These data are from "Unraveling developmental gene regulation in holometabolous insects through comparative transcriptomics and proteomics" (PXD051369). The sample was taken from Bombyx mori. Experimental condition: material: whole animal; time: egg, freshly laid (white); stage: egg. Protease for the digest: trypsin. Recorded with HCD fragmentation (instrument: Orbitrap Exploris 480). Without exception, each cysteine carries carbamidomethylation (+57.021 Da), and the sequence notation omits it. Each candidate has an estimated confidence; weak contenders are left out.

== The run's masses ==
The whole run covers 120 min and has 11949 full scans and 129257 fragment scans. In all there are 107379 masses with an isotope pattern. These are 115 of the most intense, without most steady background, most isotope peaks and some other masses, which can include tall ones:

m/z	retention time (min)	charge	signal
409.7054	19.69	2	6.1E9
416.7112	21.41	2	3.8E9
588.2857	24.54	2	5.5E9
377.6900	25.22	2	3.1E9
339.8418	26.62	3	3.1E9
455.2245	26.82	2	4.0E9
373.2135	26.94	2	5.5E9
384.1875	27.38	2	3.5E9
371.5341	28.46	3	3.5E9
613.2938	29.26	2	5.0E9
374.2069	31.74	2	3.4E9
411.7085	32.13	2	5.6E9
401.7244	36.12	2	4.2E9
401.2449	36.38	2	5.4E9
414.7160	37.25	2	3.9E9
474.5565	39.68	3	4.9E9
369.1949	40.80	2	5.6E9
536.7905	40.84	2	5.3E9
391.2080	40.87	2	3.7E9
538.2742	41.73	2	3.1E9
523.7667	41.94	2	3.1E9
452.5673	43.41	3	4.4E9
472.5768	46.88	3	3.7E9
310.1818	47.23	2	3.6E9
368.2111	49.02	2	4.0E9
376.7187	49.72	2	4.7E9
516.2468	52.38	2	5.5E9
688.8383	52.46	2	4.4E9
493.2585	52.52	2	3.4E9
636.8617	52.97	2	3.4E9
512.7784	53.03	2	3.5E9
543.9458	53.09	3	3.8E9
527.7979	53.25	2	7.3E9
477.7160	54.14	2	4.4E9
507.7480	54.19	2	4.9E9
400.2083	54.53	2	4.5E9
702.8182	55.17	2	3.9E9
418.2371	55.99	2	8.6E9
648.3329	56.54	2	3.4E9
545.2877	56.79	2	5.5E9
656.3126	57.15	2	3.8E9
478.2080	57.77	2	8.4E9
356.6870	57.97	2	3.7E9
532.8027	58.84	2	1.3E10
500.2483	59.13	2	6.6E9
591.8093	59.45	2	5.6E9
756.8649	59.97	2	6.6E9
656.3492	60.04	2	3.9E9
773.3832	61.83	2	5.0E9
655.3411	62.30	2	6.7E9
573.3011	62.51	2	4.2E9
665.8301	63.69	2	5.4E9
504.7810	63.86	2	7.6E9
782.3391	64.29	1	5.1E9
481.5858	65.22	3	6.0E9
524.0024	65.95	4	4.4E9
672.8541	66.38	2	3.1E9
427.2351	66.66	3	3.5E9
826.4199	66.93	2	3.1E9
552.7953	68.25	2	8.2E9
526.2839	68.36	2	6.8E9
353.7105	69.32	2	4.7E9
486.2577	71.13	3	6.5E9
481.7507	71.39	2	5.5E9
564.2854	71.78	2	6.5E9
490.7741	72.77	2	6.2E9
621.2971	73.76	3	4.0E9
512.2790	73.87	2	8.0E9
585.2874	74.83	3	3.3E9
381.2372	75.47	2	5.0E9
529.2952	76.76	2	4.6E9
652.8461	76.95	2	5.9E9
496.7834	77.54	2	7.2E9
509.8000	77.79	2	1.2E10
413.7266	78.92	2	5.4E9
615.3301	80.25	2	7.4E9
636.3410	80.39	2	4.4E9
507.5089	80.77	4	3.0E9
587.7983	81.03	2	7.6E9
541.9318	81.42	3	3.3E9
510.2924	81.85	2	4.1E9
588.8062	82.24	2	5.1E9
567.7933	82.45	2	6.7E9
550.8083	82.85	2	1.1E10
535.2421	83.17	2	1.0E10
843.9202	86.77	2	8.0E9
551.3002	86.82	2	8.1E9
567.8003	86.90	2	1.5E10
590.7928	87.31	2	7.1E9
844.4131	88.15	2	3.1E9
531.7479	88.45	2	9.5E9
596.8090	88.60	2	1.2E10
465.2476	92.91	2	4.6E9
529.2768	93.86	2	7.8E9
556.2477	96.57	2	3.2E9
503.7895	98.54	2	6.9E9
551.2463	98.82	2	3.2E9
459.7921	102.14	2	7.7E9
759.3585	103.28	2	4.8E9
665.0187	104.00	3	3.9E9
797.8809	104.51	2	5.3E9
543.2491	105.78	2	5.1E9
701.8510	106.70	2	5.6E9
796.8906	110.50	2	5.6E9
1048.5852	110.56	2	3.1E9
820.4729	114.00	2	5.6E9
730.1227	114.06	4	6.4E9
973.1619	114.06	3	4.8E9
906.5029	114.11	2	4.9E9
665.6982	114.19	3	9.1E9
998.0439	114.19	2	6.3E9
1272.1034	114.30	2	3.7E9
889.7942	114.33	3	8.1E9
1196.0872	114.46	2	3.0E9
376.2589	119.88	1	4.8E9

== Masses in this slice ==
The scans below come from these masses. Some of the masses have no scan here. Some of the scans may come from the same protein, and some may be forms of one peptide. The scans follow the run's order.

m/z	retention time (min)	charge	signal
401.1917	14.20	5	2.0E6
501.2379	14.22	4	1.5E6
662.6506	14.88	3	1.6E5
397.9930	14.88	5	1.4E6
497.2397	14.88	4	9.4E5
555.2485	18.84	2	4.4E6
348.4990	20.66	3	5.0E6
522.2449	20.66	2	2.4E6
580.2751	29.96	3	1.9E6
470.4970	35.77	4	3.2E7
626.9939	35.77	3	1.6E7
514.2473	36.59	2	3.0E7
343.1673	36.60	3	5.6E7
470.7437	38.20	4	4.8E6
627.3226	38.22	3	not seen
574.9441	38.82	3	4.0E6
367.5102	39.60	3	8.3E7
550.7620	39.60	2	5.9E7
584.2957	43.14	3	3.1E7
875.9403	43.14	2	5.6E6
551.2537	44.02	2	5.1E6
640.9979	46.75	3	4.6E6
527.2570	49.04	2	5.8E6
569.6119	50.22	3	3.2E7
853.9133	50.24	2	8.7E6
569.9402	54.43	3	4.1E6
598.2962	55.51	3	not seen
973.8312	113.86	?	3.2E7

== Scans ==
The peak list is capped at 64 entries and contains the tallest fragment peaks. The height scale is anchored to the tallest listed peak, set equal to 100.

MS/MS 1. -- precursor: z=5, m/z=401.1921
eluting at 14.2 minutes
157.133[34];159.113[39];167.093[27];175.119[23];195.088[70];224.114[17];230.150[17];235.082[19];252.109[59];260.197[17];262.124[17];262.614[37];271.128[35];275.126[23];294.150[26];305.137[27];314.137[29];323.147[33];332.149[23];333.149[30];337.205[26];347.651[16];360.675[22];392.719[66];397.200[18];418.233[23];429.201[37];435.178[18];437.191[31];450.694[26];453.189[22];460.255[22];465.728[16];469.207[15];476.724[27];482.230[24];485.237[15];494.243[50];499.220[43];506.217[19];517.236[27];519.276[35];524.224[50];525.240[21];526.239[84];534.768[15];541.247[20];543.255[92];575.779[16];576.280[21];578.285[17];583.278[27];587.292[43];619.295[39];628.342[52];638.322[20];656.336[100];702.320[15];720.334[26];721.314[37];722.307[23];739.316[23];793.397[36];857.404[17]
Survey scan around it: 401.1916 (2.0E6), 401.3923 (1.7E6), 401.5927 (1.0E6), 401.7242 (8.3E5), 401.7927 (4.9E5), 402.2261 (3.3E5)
Peptide: IANHNSQSVGHHHTSTM(ox)K
Match confidence: 90%
From: Vitelline membrane protein P90 (vmp90, R4I4E8)
Fragment assignments: 294.150 is y2, 482.230 is y4, 583.278 is y5, 720.334 is y6, 360.675 is y6++, 857.404 is y7, 429.201 is y7++, 526.239 is y9++, 575.779 is y10++, 619.295 is y11++, 230.150 is y2-CH4SO, 418.233 is y4-CH4SO, 656.336 is y6-CH4SO, 702.320 is y6-H2O, 793.397 is y7-CH4SO, 397.200 is y7-CH4SO++, 494.243 is y9-CH4SO++, 517.236 is y9-H2O++, 587.292 is y11-CH4SO++, 157.133 is a2, 576.280 is y10++ 13C

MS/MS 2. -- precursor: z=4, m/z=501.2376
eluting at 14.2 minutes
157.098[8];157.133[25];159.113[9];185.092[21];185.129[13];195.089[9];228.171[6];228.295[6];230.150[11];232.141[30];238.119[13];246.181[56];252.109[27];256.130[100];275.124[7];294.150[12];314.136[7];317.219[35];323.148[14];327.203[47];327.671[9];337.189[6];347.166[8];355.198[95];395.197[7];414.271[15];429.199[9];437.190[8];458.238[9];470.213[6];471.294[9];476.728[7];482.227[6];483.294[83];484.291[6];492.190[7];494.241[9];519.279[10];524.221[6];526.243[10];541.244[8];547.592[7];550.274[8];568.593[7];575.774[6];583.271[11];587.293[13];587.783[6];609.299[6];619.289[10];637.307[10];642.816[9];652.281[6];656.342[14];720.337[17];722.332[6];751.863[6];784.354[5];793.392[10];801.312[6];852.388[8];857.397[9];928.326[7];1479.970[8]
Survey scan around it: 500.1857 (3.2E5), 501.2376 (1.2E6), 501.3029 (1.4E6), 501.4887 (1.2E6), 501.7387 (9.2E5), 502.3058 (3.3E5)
Same neutral mass as scan 1, in a different charge state and at about the same time. The peaks in common include scan 1's y4, y5, y6, y7, y7++, y9++, y10++ and y11++.
Peptide: IANHNSQSVGHHHTSTM(ox)K
Match confidence: 99%
From: Vitelline membrane protein P90 (vmp90, R4I4E8)
Fragment assignments: 294.150 is y2, 395.197 is y3, 482.227 is y4, 583.271 is y5, 720.337 is y6, 857.397 is y7, 429.199 is y7++, 526.243 is y9++, 575.774 is y10++, 619.289 is y11++, 568.593 is y15+++, 185.129 is b2, 550.274 is b5, 637.307 is b6, 852.388 is b8, 230.150 is y2-CH4SO, 519.279 is y5-CH4SO, 656.342 is y6-CH4SO, 793.392 is y7-CH4SO, 494.241 is y9-CH4SO++, 587.293 is y11-CH4SO++, 751.863 is b14-H2O++, 157.133 is a2

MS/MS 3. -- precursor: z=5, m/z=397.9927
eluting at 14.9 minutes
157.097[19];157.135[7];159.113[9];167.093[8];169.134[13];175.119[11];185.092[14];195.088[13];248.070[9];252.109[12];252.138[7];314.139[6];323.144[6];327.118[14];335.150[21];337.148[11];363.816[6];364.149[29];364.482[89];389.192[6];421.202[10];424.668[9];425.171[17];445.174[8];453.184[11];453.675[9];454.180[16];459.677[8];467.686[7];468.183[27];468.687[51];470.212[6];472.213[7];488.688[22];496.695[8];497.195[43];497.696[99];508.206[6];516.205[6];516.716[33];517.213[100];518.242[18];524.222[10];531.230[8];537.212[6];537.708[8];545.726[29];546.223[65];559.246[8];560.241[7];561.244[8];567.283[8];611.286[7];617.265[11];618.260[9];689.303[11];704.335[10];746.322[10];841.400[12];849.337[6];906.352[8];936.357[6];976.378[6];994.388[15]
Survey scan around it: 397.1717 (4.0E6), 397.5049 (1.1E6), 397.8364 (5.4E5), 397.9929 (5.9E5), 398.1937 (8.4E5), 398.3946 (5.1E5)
Relative to scan 2, this peptide measures about 15.99 Da lighter. Moved by the same mass, divided by the ion's charge: that scan's y5 to 567.283, y6 to 704.335, y7 to 841.400, y7++ to 421.202, y9++ to 518.242.
Peptide: IANHNSQSVGHHHTSTMK
Match confidence: 90%
From: Vitelline membrane protein P90 (vmp90, R4I4E8)
Fragment assignments: 567.283 is y5, 704.335 is y6, 841.400 is y7, 421.202 is y7++, 518.242 is y9++, 611.286 is y11++, 157.135 is a2

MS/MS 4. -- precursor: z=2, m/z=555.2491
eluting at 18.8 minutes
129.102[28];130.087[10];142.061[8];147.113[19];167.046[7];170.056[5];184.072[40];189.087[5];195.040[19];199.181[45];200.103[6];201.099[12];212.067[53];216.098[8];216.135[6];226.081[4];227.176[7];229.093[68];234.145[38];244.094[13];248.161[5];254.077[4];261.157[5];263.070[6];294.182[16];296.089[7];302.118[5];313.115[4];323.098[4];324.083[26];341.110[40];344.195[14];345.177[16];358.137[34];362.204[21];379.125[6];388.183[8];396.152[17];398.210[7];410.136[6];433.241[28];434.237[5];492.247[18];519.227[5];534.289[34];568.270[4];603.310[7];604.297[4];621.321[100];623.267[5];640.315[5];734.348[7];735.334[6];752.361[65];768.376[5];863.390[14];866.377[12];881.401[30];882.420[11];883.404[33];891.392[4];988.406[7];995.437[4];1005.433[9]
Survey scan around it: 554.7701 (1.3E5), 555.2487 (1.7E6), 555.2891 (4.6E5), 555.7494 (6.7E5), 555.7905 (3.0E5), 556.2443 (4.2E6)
Peptide: NNEMSTAQSK
Match confidence: 99%
From: Vitelline membrane protein P90 (vmp90, R4I4E8)
Fragment assignments: 147.113 is y1, 234.145 is y2, 362.204 is y3, 433.241 is y4, 534.289 is y5, 621.321 is y6, 752.361 is y7, 881.401 is y8, 229.093 is b2, 358.137 is b3, 129.102 is y1-H2O, 130.087 is y1-NH3, 216.135 is y2-H2O, 344.195 is y3-H2O, 345.177 is y3-NH3, 603.310 is y6-H2O, 604.297 is y6-NH3, 734.348 is y7-H2O, 735.334 is y7-NH3, 863.390 is y8-H2O, 212.067 is b2-NH3, 341.110 is b3-NH3, 201.099 is a2, 189.087 is internal ST, 200.103 is internal AQ, 216.098 is internal QS, 226.081 is internal NE-H2O, 244.094 is internal NE, 388.183 is internal STAQ

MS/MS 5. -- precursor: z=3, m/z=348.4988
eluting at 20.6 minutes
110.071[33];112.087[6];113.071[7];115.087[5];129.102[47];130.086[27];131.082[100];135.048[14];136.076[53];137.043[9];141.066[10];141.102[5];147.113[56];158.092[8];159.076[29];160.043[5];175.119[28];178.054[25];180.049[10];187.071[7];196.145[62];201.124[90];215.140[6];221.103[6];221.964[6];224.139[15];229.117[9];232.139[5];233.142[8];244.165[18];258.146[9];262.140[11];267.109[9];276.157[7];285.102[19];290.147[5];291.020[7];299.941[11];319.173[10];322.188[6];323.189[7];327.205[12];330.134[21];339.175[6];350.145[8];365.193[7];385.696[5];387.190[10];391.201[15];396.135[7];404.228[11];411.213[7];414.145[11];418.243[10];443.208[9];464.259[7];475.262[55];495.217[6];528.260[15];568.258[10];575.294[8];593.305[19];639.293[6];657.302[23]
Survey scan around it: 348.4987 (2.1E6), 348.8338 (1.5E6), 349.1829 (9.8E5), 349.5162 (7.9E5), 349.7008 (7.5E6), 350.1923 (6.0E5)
Peptide: SADIEHM(ox)PK
Match confidence: 99%
From: Vitelline membrane protein P90 (vmp90, R4I4E8)
Fragment assignments: 147.113 is y1, 244.165 is y2, 391.201 is y3, 528.260 is y4, 657.302 is y5, 385.696 is y6++, 443.208 is y7++, 159.076 is b2, 387.190 is b4, 129.102 is y1-H2O, 130.086 is y1-NH3, 327.205 is y3-CH4SO, 464.259 is y4-CH4SO, 593.305 is y5-CH4SO, 639.293 is y5-H2O, 411.213 is y7-CH4SO++, 141.066 is b2-H2O, 131.082 is a2, 396.135 is internal EHM(ox)-H2O, 414.145 is internal EHM(ox), 495.217 is internal DIEH, 110.071 is immonium H

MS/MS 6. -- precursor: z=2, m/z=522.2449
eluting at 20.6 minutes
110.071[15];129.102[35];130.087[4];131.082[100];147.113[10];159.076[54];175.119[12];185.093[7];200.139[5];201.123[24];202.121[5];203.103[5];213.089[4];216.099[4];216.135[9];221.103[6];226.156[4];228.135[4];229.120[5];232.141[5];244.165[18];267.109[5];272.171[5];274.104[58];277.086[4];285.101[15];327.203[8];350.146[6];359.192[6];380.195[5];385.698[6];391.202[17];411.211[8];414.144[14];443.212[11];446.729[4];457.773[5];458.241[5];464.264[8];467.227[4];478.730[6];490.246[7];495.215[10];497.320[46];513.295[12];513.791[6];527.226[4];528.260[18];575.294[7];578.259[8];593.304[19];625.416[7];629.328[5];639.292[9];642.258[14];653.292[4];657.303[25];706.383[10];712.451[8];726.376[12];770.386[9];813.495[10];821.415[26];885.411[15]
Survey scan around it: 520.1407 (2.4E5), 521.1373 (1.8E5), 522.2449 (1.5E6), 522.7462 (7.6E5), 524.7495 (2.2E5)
The same neutral mass as scan 5, at another charge and at about the same time. Recurring here: that scan's b2, y1, y2, y3, y4, y5, y6++ and y7++.
Peptide: SADIEHM(ox)PK
Match confidence: 99%
From: Vitelline membrane protein P90 (vmp90, R4I4E8)
Fragment assignments: 147.113 is y1, 244.165 is y2, 391.202 is y3, 528.260 is y4, 657.303 is y5, 770.386 is y6, 385.698 is y6++, 885.411 is y7, 443.212 is y7++, 478.730 is y8++, 159.076 is b2, 274.104 is b3, 653.292 is b6, 129.102 is y1-H2O, 130.087 is y1-NH3, 226.156 is y2-H2O, 327.203 is y3-CH4SO, 464.264 is y4-CH4SO, 593.304 is y5-CH4SO, 639.292 is y5-H2O, 821.415 is y7-CH4SO, 411.211 is y7-CH4SO++, 446.729 is y8-CH4SO++, 131.082 is a2, 490.246 is parent-CH4SO++, 201.123 is internal DI-CO, 229.120 is internal DI, 267.109 is internal EH, 285.101 is internal HM(ox), 380.195 is internal IEH, 414.144 is internal EHM(ox), 527.226 is internal IEHM(ox), 110.071 is immonium H

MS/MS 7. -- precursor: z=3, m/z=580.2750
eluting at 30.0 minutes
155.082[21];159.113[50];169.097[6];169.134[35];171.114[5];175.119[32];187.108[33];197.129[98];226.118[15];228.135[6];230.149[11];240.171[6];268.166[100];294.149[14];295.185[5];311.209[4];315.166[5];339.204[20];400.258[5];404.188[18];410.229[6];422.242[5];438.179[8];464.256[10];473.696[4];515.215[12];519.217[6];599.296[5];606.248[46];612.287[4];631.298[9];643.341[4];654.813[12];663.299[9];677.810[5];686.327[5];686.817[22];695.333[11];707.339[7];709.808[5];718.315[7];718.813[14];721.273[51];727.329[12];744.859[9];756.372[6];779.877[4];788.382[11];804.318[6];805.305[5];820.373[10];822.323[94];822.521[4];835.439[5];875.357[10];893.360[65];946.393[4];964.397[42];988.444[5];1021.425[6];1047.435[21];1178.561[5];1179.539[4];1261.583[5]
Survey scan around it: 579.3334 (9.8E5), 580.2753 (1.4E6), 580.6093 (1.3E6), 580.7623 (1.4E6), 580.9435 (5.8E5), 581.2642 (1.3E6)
Peptide: VSVQM(ox)NNDKNEGLM(ox)K
Match confidence: 99%
From: Vitelline membrane protein P90 (vmp90, R4I4E8)
Fragment assignments: 294.149 is y2, 464.256 is y4, 707.339 is y6, 835.439 is y7, 1178.561 is y10, 663.299 is y11++, 727.329 is y12++, 820.373 is y14++, 187.108 is b2, 230.149 is y2-CH4SO, 400.258 is y4-CH4SO, 643.341 is y6-CH4SO, 1261.583 is y11-CH4SO, 631.298 is y11-CH4SO++, 695.333 is y12-CH4SO++, 718.315 is y12-H2O++, 718.813 is y12-NH3++, 788.382 is y14-CH4SO++, 169.097 is b2-H2O, 268.166 is b3-H2O, 159.113 is a2, 315.166 is internal SVQ

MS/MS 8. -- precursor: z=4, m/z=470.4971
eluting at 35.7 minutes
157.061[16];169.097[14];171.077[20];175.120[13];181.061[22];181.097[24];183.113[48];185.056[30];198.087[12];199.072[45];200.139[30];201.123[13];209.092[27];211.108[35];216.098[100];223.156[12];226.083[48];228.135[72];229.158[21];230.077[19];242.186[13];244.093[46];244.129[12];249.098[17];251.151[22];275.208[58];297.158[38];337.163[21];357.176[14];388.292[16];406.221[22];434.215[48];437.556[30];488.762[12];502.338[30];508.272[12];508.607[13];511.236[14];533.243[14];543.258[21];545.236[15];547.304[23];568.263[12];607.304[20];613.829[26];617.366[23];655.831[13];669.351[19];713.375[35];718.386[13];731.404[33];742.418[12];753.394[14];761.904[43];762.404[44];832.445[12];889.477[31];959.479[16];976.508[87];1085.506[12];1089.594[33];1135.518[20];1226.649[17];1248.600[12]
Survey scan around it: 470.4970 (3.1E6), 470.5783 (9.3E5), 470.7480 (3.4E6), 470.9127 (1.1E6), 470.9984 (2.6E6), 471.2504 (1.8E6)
Peptide: INEPAQHLSGTNDNIKK
Match confidence: 99%
From: Vitelline membrane protein P90 (vmp90, R4I4E8)
Fragment assignments: 275.208 is y2, 388.292 is y3, 502.338 is y4, 617.366 is y5, 731.404 is y6, 832.445 is y7, 889.477 is y8, 976.508 is y9, 488.762 is y9++, 1089.594 is y10, 1226.649 is y11, 613.829 is y11++, 713.375 is y13++, 761.904 is y14++, 508.272 is y14+++, 228.135 is b2, 357.176 is b3, 959.479 is y9-NH3, 669.351 is y12-NH3++, 753.394 is y14-NH3++, 211.108 is b2-NH3, 200.139 is a2, 169.097 is internal PA, 183.113 is internal LS-H2O, 198.087 is internal TN-H2O, 201.123 is internal LS, 216.098 is internal TN, 223.156 is internal HL-CO, 226.083 is internal NE-H2O, 230.077 is internal ND, 242.186 is internal IK, 244.093 is internal NE, 251.151 is internal HL, 297.158 is internal PAQ, 337.163 is internal AQH, 434.215 is internal PAQH, 508.607 is y14+++ 13C, 762.404 is y14++ 13C

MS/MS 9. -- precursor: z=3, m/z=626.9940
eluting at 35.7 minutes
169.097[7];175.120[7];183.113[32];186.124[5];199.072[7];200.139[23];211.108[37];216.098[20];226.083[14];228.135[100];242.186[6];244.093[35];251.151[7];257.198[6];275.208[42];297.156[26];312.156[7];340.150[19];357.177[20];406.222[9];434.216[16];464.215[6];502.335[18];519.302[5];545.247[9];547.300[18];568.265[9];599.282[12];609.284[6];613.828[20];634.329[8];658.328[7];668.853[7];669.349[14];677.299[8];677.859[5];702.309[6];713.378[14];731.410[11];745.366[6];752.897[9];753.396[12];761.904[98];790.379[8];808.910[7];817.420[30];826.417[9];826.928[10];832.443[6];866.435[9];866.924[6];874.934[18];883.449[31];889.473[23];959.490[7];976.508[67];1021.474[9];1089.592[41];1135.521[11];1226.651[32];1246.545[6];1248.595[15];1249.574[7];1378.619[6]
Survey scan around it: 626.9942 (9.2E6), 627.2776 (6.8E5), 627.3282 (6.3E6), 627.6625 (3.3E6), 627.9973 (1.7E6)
The same neutral mass as scan 8, at another charge and at about the same time. The peaks in common include scan 8's y6, y8, y9, y10, y11, y11++, y13++ and y14++.
Peptide: INEPAQHLSGTNDNIKK
Match confidence: 99%
From: Vitelline membrane protein P90 (vmp90, R4I4E8)
Fragment assignments: 275.208 is y2, 502.335 is y4, 731.410 is y6, 889.473 is y8, 976.508 is y9, 1089.592 is y10, 1226.651 is y11, 613.828 is y11++, 677.859 is y12++, 713.378 is y13++, 761.904 is y14++, 826.417 is y15++, 883.449 is y16++, 228.135 is b2, 357.177 is b3, 790.379 is b7, 257.198 is y2-H2O, 959.490 is y9-NH3, 668.853 is y12-H2O++, 669.349 is y12-NH3++, 752.897 is y14-H2O++, 753.396 is y14-NH3++, 817.420 is y15-H2O++, 874.934 is y16-NH3++, 211.108 is b2-NH3, 340.150 is b3-NH3, 200.139 is a2, 169.097 is internal PA, 216.098 is internal TN, 226.083 is internal NE-H2O, 242.186 is internal IK, 244.093 is internal NE, 251.151 is internal HL, 297.156 is internal PAQ, 434.216 is internal PAQH, 547.300 is internal PAQHL, 634.329 is internal PAQHLS

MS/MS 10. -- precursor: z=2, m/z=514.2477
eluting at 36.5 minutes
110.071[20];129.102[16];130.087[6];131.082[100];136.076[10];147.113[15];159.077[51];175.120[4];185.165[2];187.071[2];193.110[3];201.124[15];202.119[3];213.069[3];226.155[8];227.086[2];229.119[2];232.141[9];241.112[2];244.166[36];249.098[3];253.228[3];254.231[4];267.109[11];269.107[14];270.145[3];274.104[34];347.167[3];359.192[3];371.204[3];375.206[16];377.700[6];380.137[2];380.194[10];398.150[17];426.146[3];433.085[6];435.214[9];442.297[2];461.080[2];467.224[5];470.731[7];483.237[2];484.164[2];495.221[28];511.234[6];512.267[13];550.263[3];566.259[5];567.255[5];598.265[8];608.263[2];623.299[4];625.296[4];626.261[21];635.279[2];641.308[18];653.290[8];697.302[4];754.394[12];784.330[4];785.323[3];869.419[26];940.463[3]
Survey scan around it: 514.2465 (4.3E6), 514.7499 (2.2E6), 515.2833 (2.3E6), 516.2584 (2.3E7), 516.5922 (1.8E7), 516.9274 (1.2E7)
Relative to scan 5, this peptide measures about 15.99 Da lighter. Shared peaks include that scan's b2, y1 and y2. Shifted by that mass, divided by the ion's charge: that scan's y3 to 375.206, y4 to 512.267, y5 to 641.308, y6++ to 377.700, y7++ to 435.214.
Peptide: SADIEHMPK
Match confidence: 99%
From: Vitelline membrane protein P90 (vmp90, R4I4E8)
Fragment assignments: 147.113 is y1, 244.166 is y2, 375.206 is y3, 512.267 is y4, 641.308 is y5, 754.394 is y6, 377.700 is y6++, 869.419 is y7, 435.214 is y7++, 940.463 is y8, 470.731 is y8++, 159.077 is b2, 274.104 is b3, 653.290 is b6, 784.330 is b7, 129.102 is y1-H2O, 130.087 is y1-NH3, 226.155 is y2-H2O, 623.299 is y5-H2O, 635.279 is b6-H2O, 131.082 is a2, 625.296 is a6, 187.071 is internal AD, 201.124 is internal DI-CO, 229.119 is internal DI, 241.112 is internal HM-CO, 249.098 is internal EH-H2O, 267.109 is internal EH, 269.107 is internal HM, 380.137 is internal EHM-H2O, 380.194 is internal IEH, 398.150 is internal EHM, 495.221 is internal DIEH, 511.234 is internal IEHM, 110.071 is immonium H

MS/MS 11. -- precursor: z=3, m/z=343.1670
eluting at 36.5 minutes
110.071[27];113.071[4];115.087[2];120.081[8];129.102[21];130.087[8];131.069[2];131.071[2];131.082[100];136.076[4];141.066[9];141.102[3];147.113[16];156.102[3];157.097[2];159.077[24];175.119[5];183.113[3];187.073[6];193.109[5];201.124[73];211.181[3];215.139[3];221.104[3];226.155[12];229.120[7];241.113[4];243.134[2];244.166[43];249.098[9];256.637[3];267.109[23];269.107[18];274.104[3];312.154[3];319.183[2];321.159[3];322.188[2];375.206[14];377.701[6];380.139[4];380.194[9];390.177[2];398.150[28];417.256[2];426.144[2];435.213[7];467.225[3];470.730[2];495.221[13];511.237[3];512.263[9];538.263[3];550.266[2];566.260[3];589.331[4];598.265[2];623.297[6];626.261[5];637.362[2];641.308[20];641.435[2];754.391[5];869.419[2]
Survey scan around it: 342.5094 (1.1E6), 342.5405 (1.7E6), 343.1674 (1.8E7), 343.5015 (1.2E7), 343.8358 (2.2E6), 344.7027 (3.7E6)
The same neutral mass as scan 10, at another charge and at about the same time. Recurring here: that scan's y3, y4, y5, y6, y6++, y7, y7++ and y8++.
Peptide: SADIEHMPK
Match confidence: 99%
From: Vitelline membrane protein P90 (vmp90, R4I4E8)
Fragment assignments: 147.113 is y1, 244.166 is y2, 375.206 is y3, 512.263 is y4, 256.637 is y4++, 641.308 is y5, 321.159 is y5++, 754.391 is y6, 377.701 is y6++, 869.419 is y7, 435.213 is y7++, 470.730 is y8++, 159.077 is b2, 274.104 is b3, 129.102 is y1-H2O, 130.087 is y1-NH3, 226.155 is y2-H2O, 623.297 is y5-H2O, 312.154 is y5-H2O++, 141.066 is b2-H2O, 131.082 is a2, 187.073 is internal AD, 201.124 is internal DI-CO, 215.139 is internal IE-CO, 229.120 is internal DI, 241.113 is internal HM-CO, 243.134 is internal IE, 249.098 is internal EH-H2O, 267.109 is internal EH, 269.107 is internal HM, 380.139 is internal EHM-H2O, 380.194 is internal IEH, 398.150 is internal EHM, 495.221 is internal DIEH, 511.237 is internal IEHM, 110.071 is immonium H

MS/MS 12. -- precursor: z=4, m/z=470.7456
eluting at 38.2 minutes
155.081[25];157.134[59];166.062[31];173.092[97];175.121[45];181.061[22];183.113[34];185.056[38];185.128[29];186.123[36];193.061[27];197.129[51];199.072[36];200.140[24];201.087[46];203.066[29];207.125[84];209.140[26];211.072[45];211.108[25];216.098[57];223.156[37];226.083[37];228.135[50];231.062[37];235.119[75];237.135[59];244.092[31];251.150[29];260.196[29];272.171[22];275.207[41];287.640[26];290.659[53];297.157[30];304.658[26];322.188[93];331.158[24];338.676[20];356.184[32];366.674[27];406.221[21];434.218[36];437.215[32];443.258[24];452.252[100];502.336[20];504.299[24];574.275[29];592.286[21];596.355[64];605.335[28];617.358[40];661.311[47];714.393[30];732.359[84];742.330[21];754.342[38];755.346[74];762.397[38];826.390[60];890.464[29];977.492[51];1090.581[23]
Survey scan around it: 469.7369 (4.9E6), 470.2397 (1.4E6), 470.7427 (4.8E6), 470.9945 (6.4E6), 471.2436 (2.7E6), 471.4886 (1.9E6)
Relative to scan 9, the neutral mass is about 0.99 Da heavier. Recurring here: scan 9's b2, y2 and y4. Moved by the same mass, divided by the ion's charge: that scan's y8 to 890.464, y9 to 977.492, y10 to 1090.581, y14++ to 762.397.
Peptide: INEPAQHLSGTN(deam)DNIKK
Match confidence: 85%
From: Vitelline membrane protein P90 (vmp90, R4I4E8)
Fragment assignments: 275.207 is y2, 502.336 is y4, 617.358 is y5, 890.464 is y8, 977.492 is y9, 1090.581 is y10, 762.397 is y14++, 228.135 is b2, 437.215 is y8-NH3++, 211.108 is b2-NH3, 200.140 is a2

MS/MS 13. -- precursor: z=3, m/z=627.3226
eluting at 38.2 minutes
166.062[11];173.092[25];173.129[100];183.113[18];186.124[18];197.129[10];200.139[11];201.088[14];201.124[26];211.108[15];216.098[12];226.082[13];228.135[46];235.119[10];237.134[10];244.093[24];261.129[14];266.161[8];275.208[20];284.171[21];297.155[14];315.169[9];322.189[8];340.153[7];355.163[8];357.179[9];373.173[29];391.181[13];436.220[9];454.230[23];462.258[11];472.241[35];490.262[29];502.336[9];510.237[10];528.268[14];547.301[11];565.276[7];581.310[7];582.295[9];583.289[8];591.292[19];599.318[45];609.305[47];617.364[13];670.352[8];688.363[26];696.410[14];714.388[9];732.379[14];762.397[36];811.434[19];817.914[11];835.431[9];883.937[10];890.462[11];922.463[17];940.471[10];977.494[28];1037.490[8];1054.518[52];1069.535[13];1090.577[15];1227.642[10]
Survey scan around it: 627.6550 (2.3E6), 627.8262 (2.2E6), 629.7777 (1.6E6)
The same neutral mass as scan 12, at another charge and at about the same time. The peaks in common include scan 12's b2, y2, y4, y5, y8, y9, y10 and y14++.
Peptide: INEPAQHLSGTN(deam)DNIKK
Match confidence: 98%
From: Vitelline membrane protein P90 (vmp90, R4I4E8)
Fragment assignments: 275.208 is y2, 502.336 is y4, 617.364 is y5, 890.462 is y8, 977.494 is y9, 1090.577 is y10, 1227.642 is y11, 762.397 is y14++, 883.937 is y16++, 228.135 is b2, 357.179 is b3, 454.230 is b4, 714.388 is y6-H2O, 817.914 is y15-H2O++, 211.108 is b2-NH3, 340.153 is b3-NH3, 436.220 is b4-H2O, 200.139 is a2, 297.155 is internal PAQ, 547.301 is internal PAQHL

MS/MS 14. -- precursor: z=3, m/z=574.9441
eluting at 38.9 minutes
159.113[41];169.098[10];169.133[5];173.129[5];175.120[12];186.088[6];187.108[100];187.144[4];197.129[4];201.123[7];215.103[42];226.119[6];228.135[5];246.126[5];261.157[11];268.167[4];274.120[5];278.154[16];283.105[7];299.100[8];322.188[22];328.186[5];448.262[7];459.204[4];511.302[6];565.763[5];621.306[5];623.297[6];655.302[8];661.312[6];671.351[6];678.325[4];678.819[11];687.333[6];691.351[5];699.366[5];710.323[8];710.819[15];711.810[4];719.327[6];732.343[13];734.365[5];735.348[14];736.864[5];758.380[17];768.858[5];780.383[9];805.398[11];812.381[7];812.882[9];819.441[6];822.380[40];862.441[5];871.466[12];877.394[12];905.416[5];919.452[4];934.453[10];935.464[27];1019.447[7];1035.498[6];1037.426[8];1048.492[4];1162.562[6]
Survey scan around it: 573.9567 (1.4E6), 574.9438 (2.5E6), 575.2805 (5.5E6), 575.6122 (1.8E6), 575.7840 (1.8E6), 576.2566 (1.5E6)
Against scan 7, the neutral mass is about 15.99 Da lighter. Shared peaks include that scan's b2. Shifted by that mass: scan 7's y2 to 278.154, y4 to 448.262, y6 to 691.351, y7 to 819.441, y10 to 1162.562.
Peptide: VSVQM(ox)NNDKNEGLMK
Match confidence: 99%
From: Vitelline membrane protein P90 (vmp90, R4I4E8)
Fragment assignments: 278.154 is y2, 448.262 is y4, 691.351 is y6, 819.441 is y7, 934.453 is y8, 1048.492 is y9, 1162.562 is y10, 655.302 is y11++, 719.327 is y12++, 768.858 is y13++, 812.381 is y14++, 187.108 is b2, 623.297 is y11-CH4SO++, 687.333 is y12-CH4SO++, 710.323 is y12-H2O++, 710.819 is y12-NH3++, 736.864 is y13-CH4SO++, 780.383 is y14-CH4SO++, 169.098 is b2-H2O, 268.167 is b3-H2O, 159.113 is a2, 812.882 is y14++ 13C

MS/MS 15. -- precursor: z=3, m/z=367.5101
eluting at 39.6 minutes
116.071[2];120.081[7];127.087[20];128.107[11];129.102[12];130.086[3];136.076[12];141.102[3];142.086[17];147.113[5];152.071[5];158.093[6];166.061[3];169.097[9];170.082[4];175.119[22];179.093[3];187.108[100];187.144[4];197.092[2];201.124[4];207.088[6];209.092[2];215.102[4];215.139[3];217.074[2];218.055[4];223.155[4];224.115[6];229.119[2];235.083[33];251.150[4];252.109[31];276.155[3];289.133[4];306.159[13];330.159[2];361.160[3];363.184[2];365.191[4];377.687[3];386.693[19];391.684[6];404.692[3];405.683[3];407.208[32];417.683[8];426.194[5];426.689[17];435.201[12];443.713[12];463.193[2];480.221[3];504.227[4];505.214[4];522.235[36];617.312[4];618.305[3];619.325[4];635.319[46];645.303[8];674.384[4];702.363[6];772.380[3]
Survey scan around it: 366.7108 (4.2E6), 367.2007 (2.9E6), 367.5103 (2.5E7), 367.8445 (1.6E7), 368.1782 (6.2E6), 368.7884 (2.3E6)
Peptide: DVNHLDTMR
Match confidence: 99%
From: Vitelline membrane protein P90 (vmp90, R4I4E8)
Fragment assignments: 175.119 is y1, 306.159 is y2, 407.208 is y3, 522.235 is y4, 635.319 is y5, 772.380 is y6, 386.693 is y6++, 443.713 is y7++, 215.102 is b2, 158.093 is y1-NH3, 289.133 is y2-NH3, 504.227 is y4-H2O, 505.214 is y4-NH3, 617.312 is y5-H2O, 377.687 is y6-H2O++, 435.201 is y7-NH3++, 197.092 is b2-H2O, 187.108 is a2, 201.124 is internal LD-CO, 223.155 is internal HL-CO, 224.115 is internal NH-CO, 229.119 is internal LD, 251.150 is internal HL, 252.109 is internal NH, 365.191 is internal NHL, 480.221 is internal NHLD

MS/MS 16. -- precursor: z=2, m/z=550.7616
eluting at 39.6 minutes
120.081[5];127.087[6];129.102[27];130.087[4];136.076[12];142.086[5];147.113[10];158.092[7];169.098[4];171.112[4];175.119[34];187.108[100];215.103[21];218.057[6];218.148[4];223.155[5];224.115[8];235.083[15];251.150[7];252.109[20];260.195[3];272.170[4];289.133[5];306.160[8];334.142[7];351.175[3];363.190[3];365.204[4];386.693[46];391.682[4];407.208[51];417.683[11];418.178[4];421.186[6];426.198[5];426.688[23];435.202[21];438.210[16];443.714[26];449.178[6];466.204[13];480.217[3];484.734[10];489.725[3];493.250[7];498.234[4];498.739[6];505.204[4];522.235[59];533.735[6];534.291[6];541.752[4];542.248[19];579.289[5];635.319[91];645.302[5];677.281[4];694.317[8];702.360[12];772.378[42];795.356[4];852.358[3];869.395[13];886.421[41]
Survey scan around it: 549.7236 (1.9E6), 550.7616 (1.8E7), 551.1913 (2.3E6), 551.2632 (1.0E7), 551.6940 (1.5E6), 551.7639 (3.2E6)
Same neutral mass as scan 15, in a different charge state and at about the same time. Recurring here: that scan's y1, y2, y3, y4, y5, y6, y6++ and y7++.
Peptide: DVNHLDTMR
Match confidence: 99%
From: Vitelline membrane protein P90 (vmp90, R4I4E8)
Fragment assignments: 175.119 is y1, 306.160 is y2, 407.208 is y3, 522.235 is y4, 635.319 is y5, 772.378 is y6, 386.693 is y6++, 886.421 is y7, 443.714 is y7++, 493.250 is y8++, 215.103 is b2, 466.204 is b4, 579.289 is b5, 694.317 is b6, 158.092 is y1-NH3, 289.133 is y2-NH3, 505.204 is y4-NH3, 869.395 is y7-NH3, 435.202 is y7-NH3++, 484.734 is y8-NH3++, 449.178 is b4-NH3, 187.108 is a2, 438.210 is a4, 541.752 is parent-H2O++, 542.248 is parent-NH3++, 223.155 is internal HL-CO, 224.115 is internal NH-CO, 251.150 is internal HL, 252.109 is internal NH, 480.217 is internal NHLD

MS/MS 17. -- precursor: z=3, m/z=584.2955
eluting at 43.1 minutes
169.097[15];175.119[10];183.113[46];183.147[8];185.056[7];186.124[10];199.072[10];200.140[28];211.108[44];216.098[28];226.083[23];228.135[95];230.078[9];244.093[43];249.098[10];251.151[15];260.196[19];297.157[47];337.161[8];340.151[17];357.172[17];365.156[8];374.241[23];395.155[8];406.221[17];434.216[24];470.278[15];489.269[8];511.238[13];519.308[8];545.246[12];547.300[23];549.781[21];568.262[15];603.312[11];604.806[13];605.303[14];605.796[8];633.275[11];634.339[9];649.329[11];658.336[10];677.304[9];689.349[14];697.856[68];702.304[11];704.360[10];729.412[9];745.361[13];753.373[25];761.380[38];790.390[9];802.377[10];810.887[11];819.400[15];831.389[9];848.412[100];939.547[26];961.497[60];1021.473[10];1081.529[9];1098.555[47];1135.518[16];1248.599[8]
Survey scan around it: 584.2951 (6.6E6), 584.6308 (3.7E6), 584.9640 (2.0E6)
Compared with scan 8, this peptide measures about 128.09 Da lighter. The peaks in common include scan 8's b2. Shifted by that mass: that scan's y3 to 260.196 (y2 here), y4 to 374.241 (y3 here), y5 to 489.269 (y4 here), y6 to 603.312 (y5 here), y7 to 704.360 (y6 here).
Peptide: INEPAQHLSGTNDNIK
Match confidence: 99%
From: Vitelline membrane protein P90 (vmp90, R4I4E8)
Fragment assignments: 260.196 is y2, 374.241 is y3, 489.269 is y4, 603.312 is y5, 704.360 is y6, 761.380 is y7, 848.412 is y8, 961.497 is y9, 1098.555 is y10, 549.781 is y10++, 649.329 is y12++, 697.856 is y13++, 819.400 is y15++, 228.135 is b2, 790.390 is b7, 831.389 is y8-NH3, 1081.529 is y10-NH3, 604.806 is y11-H2O++, 605.303 is y11-NH3++, 689.349 is y13-NH3++, 753.373 is y14-H2O++, 810.887 is y15-NH3++, 211.108 is b2-NH3, 340.151 is b3-NH3, 200.140 is a2, 169.097 is internal PA, 216.098 is internal TN, 226.083 is internal NE-H2O, 230.078 is internal ND, 244.093 is internal NE, 251.151 is internal HL, 297.157 is internal PAQ, 337.161 is internal AQH, 434.216 is internal PAQH, 547.300 is internal PAQHL

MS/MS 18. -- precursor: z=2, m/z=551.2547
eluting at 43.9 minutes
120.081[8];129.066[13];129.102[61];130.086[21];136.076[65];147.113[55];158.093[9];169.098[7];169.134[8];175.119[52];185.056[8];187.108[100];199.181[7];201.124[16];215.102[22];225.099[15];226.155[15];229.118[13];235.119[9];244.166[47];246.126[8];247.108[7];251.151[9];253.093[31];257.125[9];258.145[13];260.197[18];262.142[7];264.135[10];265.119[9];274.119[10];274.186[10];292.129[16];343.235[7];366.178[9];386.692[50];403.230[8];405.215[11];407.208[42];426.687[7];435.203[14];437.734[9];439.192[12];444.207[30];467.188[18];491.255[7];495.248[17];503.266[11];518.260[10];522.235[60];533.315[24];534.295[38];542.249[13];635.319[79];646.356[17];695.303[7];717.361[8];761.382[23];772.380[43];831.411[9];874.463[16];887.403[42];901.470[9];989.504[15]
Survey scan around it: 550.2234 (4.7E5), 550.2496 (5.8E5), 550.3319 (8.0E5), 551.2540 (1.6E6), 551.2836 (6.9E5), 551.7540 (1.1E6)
Relative to scan 16, this peptide measures about 0.99 Da heavier. Recurring here: that scan's b2, y1, y3, y4, y5, y6 and y6++. Moved by the same mass, divided by the ion's charge: that scan's b4 to 467.188, b6 to 695.303, y7 to 887.403, y7++ to 444.207.
Peptide: DVN(deam)HLDTMR
Match confidence: 99%
From: Vitelline membrane protein P90 (vmp90, R4I4E8)
Fragment assignments: 175.119 is y1, 407.208 is y3, 522.235 is y4, 635.319 is y5, 772.380 is y6, 386.692 is y6++, 887.403 is y7, 444.207 is y7++, 215.102 is b2, 467.188 is b4, 695.303 is b6, 158.093 is y1-NH3, 435.203 is y7-H2O++, 187.108 is a2, 439.192 is a4, 542.249 is parent-H2O++, 201.124 is internal LD-CO, 225.099 is internal N(deam)H-CO, 229.118 is internal LD, 251.151 is internal HL, 253.093 is internal N(deam)H, 366.178 is internal N(deam)HL

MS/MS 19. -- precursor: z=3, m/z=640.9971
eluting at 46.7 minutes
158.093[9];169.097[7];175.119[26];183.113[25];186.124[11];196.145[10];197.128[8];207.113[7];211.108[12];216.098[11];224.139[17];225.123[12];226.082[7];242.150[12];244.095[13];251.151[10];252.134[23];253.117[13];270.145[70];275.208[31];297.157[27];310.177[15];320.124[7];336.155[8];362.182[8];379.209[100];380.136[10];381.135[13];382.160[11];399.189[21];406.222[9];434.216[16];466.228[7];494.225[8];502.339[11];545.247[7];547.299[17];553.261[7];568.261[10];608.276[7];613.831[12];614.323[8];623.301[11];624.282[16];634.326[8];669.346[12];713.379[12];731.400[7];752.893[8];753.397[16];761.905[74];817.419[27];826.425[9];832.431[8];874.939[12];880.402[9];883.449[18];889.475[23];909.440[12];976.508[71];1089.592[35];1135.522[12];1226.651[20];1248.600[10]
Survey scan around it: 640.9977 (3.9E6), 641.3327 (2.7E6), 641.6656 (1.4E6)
Relative to scan 9, the neutral mass is about 42.01 Da heavier. The peaks in common include that scan's y9, y10, y11, y11++, y13++, y14++, y15++ and y16++. Moved by the same mass: scan 9's b2 to 270.145, b3 to 399.189.
Peptide: (ac)-INEPAQHLSGTNDNIKK
Match confidence: 70%
From: Vitelline membrane protein P90 (vmp90, R4I4E8), if the peptide is right
Fragment assignments: 275.208 is y2, 502.339 is y4, 731.400 is y6, 889.475 is y8, 976.508 is y9, 1089.592 is y10, 1226.651 is y11, 613.831 is y11++, 713.379 is y13++, 761.905 is y14++, 826.425 is y15++, 883.449 is y16++, 270.145 is b2, 399.189 is b3, 669.346 is y12-NH3++, 752.893 is y14-H2O++, 753.397 is y14-NH3++, 817.419 is y15-H2O++, 874.939 is y16-NH3++, 252.134 is b2-H2O, 253.117 is b2-NH3, 382.160 is b3-NH3, 242.150 is a2, 169.097 is internal PA, 216.098 is internal TN, 226.082 is internal NE-H2O, 244.095 is internal NE, 251.151 is internal HL, 297.157 is internal PAQ, 379.209 is internal QHL, 434.216 is internal PAQH, 547.299 is internal PAQHL

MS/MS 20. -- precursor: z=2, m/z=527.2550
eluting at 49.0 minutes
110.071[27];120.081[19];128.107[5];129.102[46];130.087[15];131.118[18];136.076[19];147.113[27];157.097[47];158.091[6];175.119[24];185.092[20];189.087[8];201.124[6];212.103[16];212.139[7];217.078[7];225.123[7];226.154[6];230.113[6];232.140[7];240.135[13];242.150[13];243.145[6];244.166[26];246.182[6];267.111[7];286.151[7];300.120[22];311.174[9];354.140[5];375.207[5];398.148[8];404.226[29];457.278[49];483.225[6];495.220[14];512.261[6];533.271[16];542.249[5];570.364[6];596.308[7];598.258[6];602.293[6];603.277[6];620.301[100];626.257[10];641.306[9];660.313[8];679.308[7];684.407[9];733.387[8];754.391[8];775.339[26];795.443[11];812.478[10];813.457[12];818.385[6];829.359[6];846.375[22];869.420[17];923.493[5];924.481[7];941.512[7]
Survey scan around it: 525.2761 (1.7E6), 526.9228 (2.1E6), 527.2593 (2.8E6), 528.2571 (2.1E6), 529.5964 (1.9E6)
Compared with scan 10, the neutral mass is about 26.01 Da heavier. Shared peaks include scan 10's y1, y2, y3, y4, y5, y6 and y7. Moved by the same mass: that scan's b2 to 185.092, b3 to 300.120, b6 to 679.308.
Peptide: (+26)-SADIEHMPK
Match confidence: 75%
From: Vitelline membrane protein P90 (vmp90, R4I4E8), if the peptide is right
Fragment assignments: 147.113 is y1, 244.166 is y2, 375.207 is y3, 512.261 is y4, 641.306 is y5, 754.391 is y6, 869.420 is y7, 185.092 is b2, 300.120 is b3, 542.249 is b5, 679.308 is b6, 129.102 is y1-H2O, 130.087 is y1-NH3, 226.154 is y2-H2O, 157.097 is a2, 398.148 is internal EHM, 495.220 is internal DIEH, 110.071 is immonium H

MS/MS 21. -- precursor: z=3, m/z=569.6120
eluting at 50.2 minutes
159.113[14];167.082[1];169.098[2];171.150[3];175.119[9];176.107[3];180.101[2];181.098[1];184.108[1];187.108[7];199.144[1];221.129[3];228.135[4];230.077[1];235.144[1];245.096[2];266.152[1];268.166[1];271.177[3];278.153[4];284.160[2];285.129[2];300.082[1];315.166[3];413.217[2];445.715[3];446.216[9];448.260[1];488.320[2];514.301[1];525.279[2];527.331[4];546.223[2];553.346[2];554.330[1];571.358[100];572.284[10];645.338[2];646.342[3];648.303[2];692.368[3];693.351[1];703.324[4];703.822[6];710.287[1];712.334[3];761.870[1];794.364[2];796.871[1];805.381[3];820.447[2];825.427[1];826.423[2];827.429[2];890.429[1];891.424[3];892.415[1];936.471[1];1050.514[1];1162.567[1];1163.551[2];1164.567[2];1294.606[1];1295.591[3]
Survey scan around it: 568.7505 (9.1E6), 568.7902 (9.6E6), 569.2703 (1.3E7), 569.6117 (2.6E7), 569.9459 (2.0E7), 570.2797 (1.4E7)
Against scan 14, the neutral mass is about 16.00 Da lighter. Shared peaks include that scan's b2, y2, y4 and y10.
Peptide: VSVQMNNDKNEGLMK
Match confidence: 90%
From: Vitelline membrane protein P90 (vmp90, R4I4E8)
Fragment assignments: 278.153 is y2, 448.260 is y4, 1162.567 is y10, 187.108 is b2, 169.098 is b2-H2O, 268.166 is b3-H2O, 159.113 is a2

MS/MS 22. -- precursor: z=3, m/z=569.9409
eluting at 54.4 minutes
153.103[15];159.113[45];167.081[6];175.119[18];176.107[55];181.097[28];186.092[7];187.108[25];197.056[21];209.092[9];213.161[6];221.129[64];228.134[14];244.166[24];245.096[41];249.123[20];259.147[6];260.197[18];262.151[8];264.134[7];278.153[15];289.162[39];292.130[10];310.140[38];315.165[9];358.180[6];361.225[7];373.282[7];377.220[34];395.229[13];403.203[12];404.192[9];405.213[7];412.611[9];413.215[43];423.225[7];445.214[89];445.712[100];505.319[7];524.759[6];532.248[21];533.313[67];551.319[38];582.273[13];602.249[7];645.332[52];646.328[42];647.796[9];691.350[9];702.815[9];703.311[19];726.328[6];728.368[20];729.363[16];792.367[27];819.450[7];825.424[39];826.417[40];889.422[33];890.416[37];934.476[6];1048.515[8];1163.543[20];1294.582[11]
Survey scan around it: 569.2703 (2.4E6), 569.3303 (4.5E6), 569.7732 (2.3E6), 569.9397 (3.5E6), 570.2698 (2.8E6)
Against scan 21, this peptide measures about 0.99 Da heavier. Recurring here: that scan's b2 and y2. Moved by the same mass: scan 21's y10 to 1163.543.
Peptide: VSVQMN(deam)NDKNEGLMK
Match confidence: 85%
From: Vitelline membrane protein P90 (vmp90, R4I4E8)
Fragment assignments: 278.153 is y2, 691.350 is y6, 819.450 is y7, 934.476 is y8, 1048.515 is y9, 524.759 is y9++, 1163.543 is y10, 582.273 is y10++, 1294.582 is y11, 647.796 is y11++, 187.108 is b2, 702.815 is y12-H2O++, 703.311 is y12-NH3++, 159.113 is a2

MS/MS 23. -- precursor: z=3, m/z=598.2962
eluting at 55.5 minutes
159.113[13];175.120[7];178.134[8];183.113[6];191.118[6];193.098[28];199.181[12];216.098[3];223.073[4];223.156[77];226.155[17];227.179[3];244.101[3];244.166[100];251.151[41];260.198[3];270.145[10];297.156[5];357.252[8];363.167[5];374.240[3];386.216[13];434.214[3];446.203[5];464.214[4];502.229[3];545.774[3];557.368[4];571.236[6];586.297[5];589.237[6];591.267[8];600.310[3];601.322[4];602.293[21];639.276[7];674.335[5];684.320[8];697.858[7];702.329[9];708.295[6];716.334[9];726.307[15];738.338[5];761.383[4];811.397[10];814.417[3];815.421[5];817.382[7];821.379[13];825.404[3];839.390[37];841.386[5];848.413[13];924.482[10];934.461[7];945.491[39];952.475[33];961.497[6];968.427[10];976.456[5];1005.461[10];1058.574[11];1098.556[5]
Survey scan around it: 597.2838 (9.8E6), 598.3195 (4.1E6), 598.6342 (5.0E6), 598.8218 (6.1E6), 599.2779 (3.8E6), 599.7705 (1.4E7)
Peptide: (ac)-INEPAQHLSGTNDNIK
Match confidence: 40%
From: Vitelline membrane protein P90 (vmp90, R4I4E8), if the peptide is right
Fragment assignments: 260.198 is y2, 374.240 is y3, 761.383 is y7, 848.413 is y8, 961.497 is y9, 1098.556 is y10, 697.858 is y13++, 270.145 is b2

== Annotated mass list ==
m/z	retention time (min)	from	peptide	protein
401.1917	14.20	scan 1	IANHNSQSVGHHHTSTM(ox)K	vmp90
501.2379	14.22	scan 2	IANHNSQSVGHHHTSTM(ox)K	vmp90
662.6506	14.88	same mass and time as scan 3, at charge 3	IANHNSQSVGHHHTSTMK	vmp90
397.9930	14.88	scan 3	IANHNSQSVGHHHTSTMK	vmp90
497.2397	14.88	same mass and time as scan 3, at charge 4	IANHNSQSVGHHHTSTMK	vmp90
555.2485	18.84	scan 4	NNEMSTAQSK	vmp90
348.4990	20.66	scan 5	SADIEHM(ox)PK	vmp90
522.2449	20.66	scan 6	SADIEHM(ox)PK	vmp90
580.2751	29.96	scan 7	VSVQM(ox)NNDKNEGLM(ox)K	vmp90
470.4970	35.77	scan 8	INEPAQHLSGTNDNIKK	vmp90
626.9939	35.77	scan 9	INEPAQHLSGTNDNIKK	vmp90
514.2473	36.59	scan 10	SADIEHMPK	vmp90
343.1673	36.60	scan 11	SADIEHMPK	vmp90
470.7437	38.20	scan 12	INEPAQHLSGTN(deam)DNIKK	vmp90
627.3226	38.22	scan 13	INEPAQHLSGTN(deam)DNIKK	vmp90
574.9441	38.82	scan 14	VSVQM(ox)NNDKNEGLMK	vmp90
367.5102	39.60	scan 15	DVNHLDTMR	vmp90
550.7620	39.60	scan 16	DVNHLDTMR	vmp90
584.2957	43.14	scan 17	INEPAQHLSGTNDNIK	vmp90
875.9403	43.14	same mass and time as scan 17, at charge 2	INEPAQHLSGTNDNIK	vmp90
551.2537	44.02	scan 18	DVN(deam)HLDTMR	vmp90
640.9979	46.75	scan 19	(ac)-INEPAQHLSGTNDNIKK (uncertain)	vmp90, if the peptide is right
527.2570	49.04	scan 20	(+26)-SADIEHMPK (uncertain)	vmp90, if the peptide is right
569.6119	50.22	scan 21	VSVQMNNDKNEGLMK	vmp90
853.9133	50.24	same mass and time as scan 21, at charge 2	VSVQMNNDKNEGLMK	vmp90
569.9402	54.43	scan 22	VSVQMN(deam)NDKNEGLMK	vmp90
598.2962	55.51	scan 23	(ac)-INEPAQHLSGTNDNIK (only a guess)	vmp90, if the peptide is right
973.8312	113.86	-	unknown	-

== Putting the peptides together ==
- Scans 1, 2, 3, 4, 5, 6, 7, 8, 9, 10, 11, 12, 13, 14, 15, 16, 17, 18, 21 and 22: 7 peptides of Vitelline membrane protein P90 (vmp90, R4I4E8). These scans cover residues 467-507, 515-524 and 533-559 of its 719 residues. Scans 19, 20 and 23 may belong here too.